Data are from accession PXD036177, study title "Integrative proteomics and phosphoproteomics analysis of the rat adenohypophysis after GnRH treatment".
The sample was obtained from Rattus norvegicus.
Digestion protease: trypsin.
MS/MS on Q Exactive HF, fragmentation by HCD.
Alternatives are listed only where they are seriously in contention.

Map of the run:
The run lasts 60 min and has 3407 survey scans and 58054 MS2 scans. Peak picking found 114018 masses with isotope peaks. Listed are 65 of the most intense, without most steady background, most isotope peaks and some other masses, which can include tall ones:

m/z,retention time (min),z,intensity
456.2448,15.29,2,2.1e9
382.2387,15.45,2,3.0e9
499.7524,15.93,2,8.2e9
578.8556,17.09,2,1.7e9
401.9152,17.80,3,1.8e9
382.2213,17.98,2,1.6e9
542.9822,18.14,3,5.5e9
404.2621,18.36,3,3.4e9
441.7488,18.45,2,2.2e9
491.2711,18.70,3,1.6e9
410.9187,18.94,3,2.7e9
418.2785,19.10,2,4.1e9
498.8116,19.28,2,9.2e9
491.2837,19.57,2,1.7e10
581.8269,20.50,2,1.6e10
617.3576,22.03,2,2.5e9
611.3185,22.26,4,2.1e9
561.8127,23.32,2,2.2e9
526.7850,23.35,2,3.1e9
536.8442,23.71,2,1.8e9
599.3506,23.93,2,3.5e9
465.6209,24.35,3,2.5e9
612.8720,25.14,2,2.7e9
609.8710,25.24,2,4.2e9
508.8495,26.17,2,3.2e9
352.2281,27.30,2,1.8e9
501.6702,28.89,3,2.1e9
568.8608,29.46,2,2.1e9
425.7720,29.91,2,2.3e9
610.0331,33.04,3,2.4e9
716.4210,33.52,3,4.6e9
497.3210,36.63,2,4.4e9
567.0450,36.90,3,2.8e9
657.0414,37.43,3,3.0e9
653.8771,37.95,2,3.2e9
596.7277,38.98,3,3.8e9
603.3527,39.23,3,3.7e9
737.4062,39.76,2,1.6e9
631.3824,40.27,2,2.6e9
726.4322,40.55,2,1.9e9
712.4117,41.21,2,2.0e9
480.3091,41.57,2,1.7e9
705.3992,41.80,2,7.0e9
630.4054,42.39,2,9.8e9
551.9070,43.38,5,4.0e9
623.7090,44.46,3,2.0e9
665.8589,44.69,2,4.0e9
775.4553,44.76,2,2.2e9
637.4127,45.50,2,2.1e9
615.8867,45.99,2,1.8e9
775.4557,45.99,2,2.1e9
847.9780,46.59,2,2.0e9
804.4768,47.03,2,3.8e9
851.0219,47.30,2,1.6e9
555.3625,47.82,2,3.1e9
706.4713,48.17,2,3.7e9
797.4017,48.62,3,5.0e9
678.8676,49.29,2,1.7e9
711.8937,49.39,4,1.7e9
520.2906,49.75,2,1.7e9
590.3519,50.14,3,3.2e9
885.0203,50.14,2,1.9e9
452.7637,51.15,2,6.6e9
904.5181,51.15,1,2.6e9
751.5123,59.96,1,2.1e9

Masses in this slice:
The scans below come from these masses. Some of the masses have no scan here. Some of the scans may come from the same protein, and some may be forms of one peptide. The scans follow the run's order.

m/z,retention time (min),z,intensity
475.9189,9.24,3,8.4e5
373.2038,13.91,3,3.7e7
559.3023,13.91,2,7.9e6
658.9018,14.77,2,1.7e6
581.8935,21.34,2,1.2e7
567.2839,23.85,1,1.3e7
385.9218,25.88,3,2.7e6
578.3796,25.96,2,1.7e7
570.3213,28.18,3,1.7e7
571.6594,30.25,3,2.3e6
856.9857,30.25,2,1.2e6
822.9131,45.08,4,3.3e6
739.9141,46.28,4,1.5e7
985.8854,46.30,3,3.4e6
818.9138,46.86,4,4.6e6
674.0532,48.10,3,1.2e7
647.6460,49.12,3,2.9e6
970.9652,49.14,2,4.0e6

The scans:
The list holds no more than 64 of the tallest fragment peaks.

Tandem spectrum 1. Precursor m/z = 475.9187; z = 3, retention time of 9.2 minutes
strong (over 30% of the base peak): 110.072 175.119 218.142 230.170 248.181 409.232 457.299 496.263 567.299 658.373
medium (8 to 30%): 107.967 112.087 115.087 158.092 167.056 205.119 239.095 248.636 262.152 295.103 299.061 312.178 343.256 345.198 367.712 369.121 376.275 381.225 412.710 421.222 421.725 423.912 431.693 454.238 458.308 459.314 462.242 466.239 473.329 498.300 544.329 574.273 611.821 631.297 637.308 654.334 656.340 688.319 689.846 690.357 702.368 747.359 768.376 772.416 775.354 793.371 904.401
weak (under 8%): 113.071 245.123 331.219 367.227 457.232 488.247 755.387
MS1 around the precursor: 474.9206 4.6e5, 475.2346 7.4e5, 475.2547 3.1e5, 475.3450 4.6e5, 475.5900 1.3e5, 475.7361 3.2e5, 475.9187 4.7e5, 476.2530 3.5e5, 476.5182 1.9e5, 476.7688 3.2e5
Peak labels: 175.12 is y1, 312.18 is y2, 409.23 is y3, 205.12 is y3^2+, 496.26 is y4, 248.64 is y4^2+, 567.30 is y5, 654.33 is y6, 768.38 is y7, 343.26 is b1, 457.30 is b2, 544.33 is b3, 658.37 is b4, 772.42 is b5, 158.09 is y1-NH3, 637.31 is y6-NH3, 755.39 is b5-NH3, 110.07 is imm. H, 112.09 is imm. R-NH3, 230.17 is intact tag
ID: (tmt)-LNSNNSASPHR
How sure: 99%
Runners-up: none

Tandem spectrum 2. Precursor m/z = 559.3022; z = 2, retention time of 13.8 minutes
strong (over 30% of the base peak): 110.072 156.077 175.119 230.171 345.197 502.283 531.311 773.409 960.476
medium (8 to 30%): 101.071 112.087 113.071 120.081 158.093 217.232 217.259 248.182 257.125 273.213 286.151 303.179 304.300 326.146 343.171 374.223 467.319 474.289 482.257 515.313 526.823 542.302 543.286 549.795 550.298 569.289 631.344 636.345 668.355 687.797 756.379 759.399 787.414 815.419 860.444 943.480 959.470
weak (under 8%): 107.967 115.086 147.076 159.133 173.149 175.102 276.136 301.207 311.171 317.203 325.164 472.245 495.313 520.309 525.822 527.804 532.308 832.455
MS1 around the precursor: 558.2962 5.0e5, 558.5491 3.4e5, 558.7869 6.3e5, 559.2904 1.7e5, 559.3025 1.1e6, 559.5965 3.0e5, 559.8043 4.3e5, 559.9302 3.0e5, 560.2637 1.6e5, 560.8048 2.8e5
Peak labels: 175.12 is y1, 303.18 is y2, 636.35 is y5, 773.41 is y6, 345.20 is b1, 482.26 is b2, 569.29 is b3, 668.36 is b4, 815.42 is b5, 943.48 is b6, 472.25 is b6^2+, 158.09 is y1-NH3, 286.15 is y2-NH3, 756.38 is y6-NH3, 317.20 is a1, 550.30 is prec-H2O^2+, 101.07 is imm. Q, 110.07 is imm. H, 112.09 is imm. R-NH3, 120.08 is imm. F, 230.17 is intact tag
ID: (tmt)-DHSVFQR
How sure: 99%
Runners-up: none

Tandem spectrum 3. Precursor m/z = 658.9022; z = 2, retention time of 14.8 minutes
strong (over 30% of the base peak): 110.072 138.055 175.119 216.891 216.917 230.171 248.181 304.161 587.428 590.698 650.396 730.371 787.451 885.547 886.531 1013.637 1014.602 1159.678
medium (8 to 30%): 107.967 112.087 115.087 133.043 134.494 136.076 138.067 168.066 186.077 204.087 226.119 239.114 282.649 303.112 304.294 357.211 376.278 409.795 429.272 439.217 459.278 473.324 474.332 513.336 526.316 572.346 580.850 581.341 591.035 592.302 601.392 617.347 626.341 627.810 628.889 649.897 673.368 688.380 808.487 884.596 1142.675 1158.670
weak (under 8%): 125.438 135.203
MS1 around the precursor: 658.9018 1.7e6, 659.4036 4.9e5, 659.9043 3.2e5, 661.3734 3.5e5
Peak labels: 175.12 is y1, 304.16 is y2, 730.37 is y6, 587.43 is b1, 884.60 is b4, 1013.64 is b5, 1142.68 is b6, 649.90 is prec-H2O^2+, 112.09 is imm. R-NH3, 230.17 is intact tag
ID: (tmt)-K(tmt)PTVEER
How sure: 75%
Runners-up: none

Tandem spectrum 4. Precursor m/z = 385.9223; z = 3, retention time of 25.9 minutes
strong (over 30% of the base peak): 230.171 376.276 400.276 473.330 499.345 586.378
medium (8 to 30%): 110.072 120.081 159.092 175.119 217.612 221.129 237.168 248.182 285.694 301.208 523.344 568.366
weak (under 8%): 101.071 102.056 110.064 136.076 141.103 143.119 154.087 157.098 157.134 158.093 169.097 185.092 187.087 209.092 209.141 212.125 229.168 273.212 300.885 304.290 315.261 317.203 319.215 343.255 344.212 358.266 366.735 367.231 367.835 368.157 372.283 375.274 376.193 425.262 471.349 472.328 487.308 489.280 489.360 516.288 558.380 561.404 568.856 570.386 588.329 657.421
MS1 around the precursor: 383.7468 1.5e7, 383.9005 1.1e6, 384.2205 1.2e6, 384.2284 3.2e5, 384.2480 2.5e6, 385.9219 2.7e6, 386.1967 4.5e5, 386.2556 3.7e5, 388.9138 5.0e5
Peak labels: 376.28 is y1, 473.33 is y2, 237.17 is y2^2+, 570.39 is y3, 285.69 is y3^2+, 657.42 is y4, 301.21 is b1, 400.28 is b2, 499.35 is b3, 586.38 is b4, 358.27 is y1-H2O, 568.37 is b4-H2O, 273.21 is a1, 372.28 is a2, 471.35 is a3, 558.38 is a4, 157.10 is internal SP-CO, 185.09 is internal SP, 230.17 is intact tag
ID: (tmt)-AVVSPPK(tmt)
How sure: 99%
Runners-up: none

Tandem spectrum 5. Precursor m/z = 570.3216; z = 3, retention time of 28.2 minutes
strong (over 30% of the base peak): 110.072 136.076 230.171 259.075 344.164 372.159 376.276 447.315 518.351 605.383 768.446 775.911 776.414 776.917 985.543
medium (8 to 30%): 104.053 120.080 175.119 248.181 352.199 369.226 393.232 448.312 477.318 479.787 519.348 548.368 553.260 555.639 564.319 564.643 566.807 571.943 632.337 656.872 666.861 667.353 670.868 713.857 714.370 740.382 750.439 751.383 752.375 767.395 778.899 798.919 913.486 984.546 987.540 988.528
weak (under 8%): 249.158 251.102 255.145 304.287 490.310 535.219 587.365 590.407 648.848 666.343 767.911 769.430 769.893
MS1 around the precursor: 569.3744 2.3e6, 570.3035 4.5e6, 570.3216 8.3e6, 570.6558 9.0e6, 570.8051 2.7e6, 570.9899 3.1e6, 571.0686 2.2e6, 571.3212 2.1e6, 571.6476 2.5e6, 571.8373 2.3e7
Peak labels: 175.12 is y1, 369.23 is y3, 479.79 is y6^2+, 666.86 is y10^2+, 751.38 is b5, 670.87 is b8^2+, 255.15 is y2-NH3, 352.20 is y3-NH3, 564.32 is prec-H2O^3+, 564.64 is prec-NH3^3+, 104.05 is imm. M, 120.08 is imm. F, 230.17 is intact tag
ID: (tmt)-FGTSEMTK(tmt)PPR
How sure: 90%
Runners-up: none

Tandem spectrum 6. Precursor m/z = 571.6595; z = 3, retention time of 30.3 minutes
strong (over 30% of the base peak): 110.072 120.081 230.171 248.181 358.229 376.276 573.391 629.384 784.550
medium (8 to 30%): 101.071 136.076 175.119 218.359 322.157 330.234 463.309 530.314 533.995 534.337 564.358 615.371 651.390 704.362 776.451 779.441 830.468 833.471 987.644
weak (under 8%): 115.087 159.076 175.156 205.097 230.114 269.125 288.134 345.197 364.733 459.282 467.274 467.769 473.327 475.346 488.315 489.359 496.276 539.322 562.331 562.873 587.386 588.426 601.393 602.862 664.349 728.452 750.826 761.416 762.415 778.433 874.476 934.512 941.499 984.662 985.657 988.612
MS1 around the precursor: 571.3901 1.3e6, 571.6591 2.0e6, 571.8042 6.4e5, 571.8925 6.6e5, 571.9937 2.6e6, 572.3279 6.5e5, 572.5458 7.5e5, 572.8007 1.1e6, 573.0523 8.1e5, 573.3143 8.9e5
Peak labels: 376.28 is y1, 463.31 is y2, 564.36 is y3, 651.39 is y4, 779.44 is y5, 459.28 is b3, 530.31 is b4, 629.38 is b5, 776.45 is b6, 833.47 is b7, 934.51 is b8, 762.42 is y5-NH3, 101.07 is imm. Q, 120.08 is imm. F, 230.17 is intact tag
ID: (tmt)-TGAAVFGTQSTSK(tmt)
How sure: 99%
Runners-up: none

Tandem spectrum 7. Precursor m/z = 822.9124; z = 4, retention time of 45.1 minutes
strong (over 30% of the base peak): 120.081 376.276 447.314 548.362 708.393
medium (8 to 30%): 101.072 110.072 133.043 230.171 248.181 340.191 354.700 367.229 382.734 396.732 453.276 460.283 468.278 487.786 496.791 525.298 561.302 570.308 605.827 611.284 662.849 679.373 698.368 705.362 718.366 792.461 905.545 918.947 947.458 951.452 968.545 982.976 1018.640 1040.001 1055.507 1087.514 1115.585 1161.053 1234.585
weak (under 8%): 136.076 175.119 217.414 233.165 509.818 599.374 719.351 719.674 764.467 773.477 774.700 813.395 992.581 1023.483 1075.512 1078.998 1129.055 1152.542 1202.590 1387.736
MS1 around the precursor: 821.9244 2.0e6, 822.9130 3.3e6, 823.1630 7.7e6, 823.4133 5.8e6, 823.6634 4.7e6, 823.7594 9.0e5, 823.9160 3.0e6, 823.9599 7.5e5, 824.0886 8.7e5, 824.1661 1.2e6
Peak labels: 376.28 is y1, 982.98 is y15^2+, 1040.00 is y16^2+, 1075.51 is y17^2+, 367.23 is b1, 468.28 is b2, 525.30 is b3, 679.37 is b5, 340.19 is b5^2+, 792.46 is b6, 396.73 is b6^2+, 905.55 is b7, 453.28 is b7^2+, 992.58 is b8, 496.79 is b8^2+, 570.31 is b9^2+, 605.83 is b10^2+, 662.85 is b11^2+, 487.79 is b8-H2O^2+, 561.30 is b9-H2O^2+, 764.47 is a6, 101.07 is imm. Q, 110.07 is imm. H, 120.08 is imm. F, 230.17 is intact tag
ID: (tmt)-HTGPGLLSM(ox)ANC(triox)GQNTNSSQFFITLK(tmt)
How sure: 30%
Runners-up: none

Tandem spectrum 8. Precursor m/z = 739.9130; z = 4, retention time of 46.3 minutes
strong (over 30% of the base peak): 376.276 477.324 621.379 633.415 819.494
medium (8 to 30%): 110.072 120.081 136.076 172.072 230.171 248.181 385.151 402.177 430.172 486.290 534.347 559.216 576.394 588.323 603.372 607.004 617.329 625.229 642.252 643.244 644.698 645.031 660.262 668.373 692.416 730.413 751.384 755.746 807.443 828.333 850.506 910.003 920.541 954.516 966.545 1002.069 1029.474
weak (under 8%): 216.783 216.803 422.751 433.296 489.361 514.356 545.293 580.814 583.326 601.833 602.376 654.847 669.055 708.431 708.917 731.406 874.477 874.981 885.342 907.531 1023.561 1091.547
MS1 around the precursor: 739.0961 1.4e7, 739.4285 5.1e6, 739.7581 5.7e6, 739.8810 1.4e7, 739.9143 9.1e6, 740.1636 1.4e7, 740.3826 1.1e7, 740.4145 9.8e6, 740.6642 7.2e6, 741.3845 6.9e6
Peak labels: 376.28 is y1, 489.36 is y2, 422.75 is y5^2+, 850.51 is y12^2+, 588.32 is b3, 751.38 is b4, 1029.47 is b6, 730.41 is y4-NH3, 136.08 is imm. Y, 230.17 is intact tag
ID: (tmt)-ETQYYDILGVK(tmt)PSASPEEIK(tmt) selected as M+2
How sure: 75%
Runners-up: none

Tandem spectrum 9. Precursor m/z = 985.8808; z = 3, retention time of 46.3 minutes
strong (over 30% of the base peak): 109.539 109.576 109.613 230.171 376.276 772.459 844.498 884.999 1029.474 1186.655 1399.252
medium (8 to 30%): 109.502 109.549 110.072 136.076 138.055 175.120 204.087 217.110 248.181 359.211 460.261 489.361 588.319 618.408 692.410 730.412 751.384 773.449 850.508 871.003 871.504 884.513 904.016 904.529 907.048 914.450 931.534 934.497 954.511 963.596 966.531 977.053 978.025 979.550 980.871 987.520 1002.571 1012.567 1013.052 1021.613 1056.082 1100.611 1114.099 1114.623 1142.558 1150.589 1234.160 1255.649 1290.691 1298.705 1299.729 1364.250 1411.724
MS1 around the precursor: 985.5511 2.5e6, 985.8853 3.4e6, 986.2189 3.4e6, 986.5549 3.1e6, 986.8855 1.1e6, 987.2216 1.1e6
Peak labels: 376.28 is y1, 489.36 is y2, 618.41 is y3, 844.50 is y5, 931.53 is y6, 1002.57 is y7, 1186.66 is y9, 772.46 is y10^2+, 850.51 is y12^2+, 907.05 is y13^2+, 963.60 is y14^2+, 1298.71 is y19^2+, 359.21 is b1, 460.26 is b2, 588.32 is b3, 751.38 is b4, 914.45 is b5, 1029.47 is b6, 1142.56 is b7, 1255.65 is b8, 1411.72 is b10, 885.00 is b11^2+, 977.05 is b13^2+, 1012.57 is b14^2+, 1056.08 is b15^2+, 730.41 is y4-NH3, 979.55 is prec-H2O^3+, 136.08 is imm. Y, 230.17 is intact tag
ID: (tmt)-ETQYYDILGVK(tmt)PSASPEEIK(tmt) selected as M+1
How sure: 90%
Runners-up: none

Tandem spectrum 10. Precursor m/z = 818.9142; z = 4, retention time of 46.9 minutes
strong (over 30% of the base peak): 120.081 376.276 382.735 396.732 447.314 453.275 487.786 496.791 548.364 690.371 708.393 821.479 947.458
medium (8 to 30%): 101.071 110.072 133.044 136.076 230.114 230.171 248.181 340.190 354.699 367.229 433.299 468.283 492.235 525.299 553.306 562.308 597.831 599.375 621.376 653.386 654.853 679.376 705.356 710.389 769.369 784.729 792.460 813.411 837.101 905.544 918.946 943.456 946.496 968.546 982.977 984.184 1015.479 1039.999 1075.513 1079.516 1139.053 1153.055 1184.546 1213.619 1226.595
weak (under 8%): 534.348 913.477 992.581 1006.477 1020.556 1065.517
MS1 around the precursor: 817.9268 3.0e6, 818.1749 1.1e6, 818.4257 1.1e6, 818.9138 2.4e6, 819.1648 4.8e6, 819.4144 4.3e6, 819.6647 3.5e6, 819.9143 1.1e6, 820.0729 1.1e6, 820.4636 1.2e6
Peak labels: 376.28 is y1, 982.98 is y15^2+, 1040.00 is y16^2+, 1075.51 is y17^2+, 1184.55 is y19^2+, 367.23 is b1, 468.28 is b2, 525.30 is b3, 679.38 is b5, 340.19 is b5^2+, 792.46 is b6, 396.73 is b6^2+, 905.54 is b7, 453.28 is b7^2+, 992.58 is b8, 496.79 is b8^2+, 562.31 is b9^2+, 597.83 is b10^2+, 654.85 is b11^2+, 487.79 is b8-H2O^2+, 553.31 is b9-H2O^2+, 101.07 is imm. Q, 110.07 is imm. H, 120.08 is imm. F, 230.17 is intact tag
ID: (tmt)-HTGPGLLSMANC(triox)GQNTNSSQFFITLK(tmt)
How sure: 30%
Runners-up: none

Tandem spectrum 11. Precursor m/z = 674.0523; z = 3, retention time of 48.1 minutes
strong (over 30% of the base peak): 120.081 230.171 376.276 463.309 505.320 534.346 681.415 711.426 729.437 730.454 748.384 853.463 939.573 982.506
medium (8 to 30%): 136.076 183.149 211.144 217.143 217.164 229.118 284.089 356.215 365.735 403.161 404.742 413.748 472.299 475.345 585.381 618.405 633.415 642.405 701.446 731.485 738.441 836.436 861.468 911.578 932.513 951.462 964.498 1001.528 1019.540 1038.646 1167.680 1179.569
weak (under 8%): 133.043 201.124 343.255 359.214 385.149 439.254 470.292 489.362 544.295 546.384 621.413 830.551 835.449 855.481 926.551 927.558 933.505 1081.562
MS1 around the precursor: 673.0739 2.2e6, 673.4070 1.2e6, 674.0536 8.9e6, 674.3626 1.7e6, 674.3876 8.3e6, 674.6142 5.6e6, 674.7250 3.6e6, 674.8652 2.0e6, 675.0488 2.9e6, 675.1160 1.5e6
Peak labels: 376.28 is y1, 463.31 is y2, 534.35 is y3, 681.42 is y4, 738.44 is y5, 853.46 is y6, 982.51 is y7, 359.21 is b1, 472.30 is b2, 585.38 is b3, 642.41 is b4, 729.44 is b5, 939.57 is b7, 1038.65 is b8, 1167.68 is b9, 835.45 is y6-H2O, 836.44 is y6-NH3, 964.50 is y7-H2O, 711.43 is b5-H2O, 911.58 is a7, 183.15 is internal PL-CO, 201.12 is internal VE-CO, 211.14 is internal PL, 229.12 is internal VE, 439.25 is internal PLVE, 120.08 is imm. F, 230.17 is intact tag
ID: (tmt)-ELLGSPLVEN(deam)GFASK(tmt)
How sure: 99%
Runners-up: none

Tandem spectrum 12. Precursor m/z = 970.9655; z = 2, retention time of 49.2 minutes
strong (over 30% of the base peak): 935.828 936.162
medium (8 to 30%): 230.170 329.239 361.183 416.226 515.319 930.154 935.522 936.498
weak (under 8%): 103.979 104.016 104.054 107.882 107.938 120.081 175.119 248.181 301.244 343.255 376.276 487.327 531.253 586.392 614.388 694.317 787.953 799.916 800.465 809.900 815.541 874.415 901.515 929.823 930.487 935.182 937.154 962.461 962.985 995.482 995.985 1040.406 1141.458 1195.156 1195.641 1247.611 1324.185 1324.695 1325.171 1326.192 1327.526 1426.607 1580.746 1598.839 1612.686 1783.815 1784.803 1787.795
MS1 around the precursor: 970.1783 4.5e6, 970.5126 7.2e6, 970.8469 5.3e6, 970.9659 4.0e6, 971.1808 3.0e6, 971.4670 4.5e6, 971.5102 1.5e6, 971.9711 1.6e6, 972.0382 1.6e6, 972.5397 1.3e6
Peak labels: 175.12 is y1, 361.18 is y3, 694.32 is y6, 1040.41 is y9, 1141.46 is y10, 1426.61 is y12, 1612.69 is y13, 329.24 is b1, 515.32 is b2, 614.39 is b3, 800.47 is b4, 901.52 is b5, 1247.61 is b8, 1580.75 is b11, 301.24 is a1, 487.33 is a2, 586.39 is a3, 120.08 is imm. F, 230.17 is intact tag
ID: (tmt)-VWVWTAC(cam)DFADGER
How sure: 99%
Runners-up: none

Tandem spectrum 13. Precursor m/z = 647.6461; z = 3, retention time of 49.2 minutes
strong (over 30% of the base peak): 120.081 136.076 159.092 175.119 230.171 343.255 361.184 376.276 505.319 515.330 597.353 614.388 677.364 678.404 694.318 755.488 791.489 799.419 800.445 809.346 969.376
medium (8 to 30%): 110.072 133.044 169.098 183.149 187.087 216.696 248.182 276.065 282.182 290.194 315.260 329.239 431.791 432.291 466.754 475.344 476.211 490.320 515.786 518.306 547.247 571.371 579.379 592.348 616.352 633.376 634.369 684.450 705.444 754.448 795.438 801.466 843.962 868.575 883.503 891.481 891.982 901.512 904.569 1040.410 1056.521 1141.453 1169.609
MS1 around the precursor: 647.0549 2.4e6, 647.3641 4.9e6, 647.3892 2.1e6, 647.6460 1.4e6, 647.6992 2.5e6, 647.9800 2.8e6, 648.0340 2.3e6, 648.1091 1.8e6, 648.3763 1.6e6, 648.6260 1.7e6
Same neutral mass as scan 12, at another charge and at about the same time. Recurring here: scan 12's b1, b3, b5, y1, y3, y6, y9 and y10.
Peak labels: 175.12 is y1, 361.18 is y3, 476.21 is y4, 547.25 is y5, 694.32 is y6, 809.35 is y7, 969.38 is y8, 1040.41 is y9, 1141.45 is y10, 329.24 is b1, 614.39 is b3, 901.51 is b5, 883.50 is b5-H2O, 120.08 is imm. F, 133.04 is imm. C(cam), 159.09 is imm. W, 230.17 is intact tag
ID: (tmt)-VWVWTAC(cam)DFADGER
How sure: 99%
Runners-up: none

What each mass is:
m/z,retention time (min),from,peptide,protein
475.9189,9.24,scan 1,(tmt)-LNSNNSASPHR,Ranbp2
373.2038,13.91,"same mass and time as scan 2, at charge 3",(tmt)-DHSVFQR,Dnaja4
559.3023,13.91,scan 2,(tmt)-DHSVFQR,Dnaja4
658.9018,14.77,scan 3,(tmt)-K(tmt)PTVEER (uncertain),"Ranbp2, if the peptide is right"
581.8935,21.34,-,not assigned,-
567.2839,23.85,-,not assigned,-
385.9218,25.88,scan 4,(tmt)-AVVSPPK(tmt),Ranbp2
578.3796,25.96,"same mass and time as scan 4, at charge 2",(tmt)-AVVSPPK(tmt),Ranbp2
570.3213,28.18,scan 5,(tmt)-FGTSEMTK(tmt)PPR,Ranbp2
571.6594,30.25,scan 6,(tmt)-TGAAVFGTQSTSK(tmt),Ranbp2
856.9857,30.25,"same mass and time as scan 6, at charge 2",(tmt)-TGAAVFGTQSTSK(tmt),Ranbp2
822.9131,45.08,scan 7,(tmt)-HTGPGLLSM(ox)ANC(triox)GQNTNSSQFFITLK(tmt) (only a guess),"Ranbp2, if the peptide is right"
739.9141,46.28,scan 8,(tmt)-ETQYYDILGVK(tmt)PSASPEEIK(tmt) selected as M+2 (uncertain),"Dnaja4, if the peptide is right"
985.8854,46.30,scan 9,(tmt)-ETQYYDILGVK(tmt)PSASPEEIK(tmt) selected as M+1,Dnaja4
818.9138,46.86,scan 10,(tmt)-HTGPGLLSMANC(triox)GQNTNSSQFFITLK(tmt) (only a guess),"Ranbp2, if the peptide is right"
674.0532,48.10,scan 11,(tmt)-ELLGSPLVEN(deam)GFASK(tmt),Ranbp2
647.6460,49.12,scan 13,(tmt)-VWVWTAC(cam)DFADGER,Ranbp2
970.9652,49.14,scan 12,(tmt)-VWVWTAC(cam)DFADGER,Ranbp2

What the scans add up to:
- Scans 1, 4, 5, 6, 11, 12 and 13: 6 peptides of E3 SUMO-protein ligase RanBP2 (Ranbp2, A0A8I5YC36). These scans cover residues 830-840, 1379-1393, 1576-1586, 2276-2289, 2383-2389 and 2770-2782 of its 3114 residues. Scans 3, 7 and 10 may belong here too.
- Scans 2 and 9: 2 peptides of DnaJ (Hsp40) homolog, subfamily A, member 4 (Dnaja4, Q4QR73). These scans cover residues 162-181 and 406-412 of its 555 residues. Scan 8 may belong here too.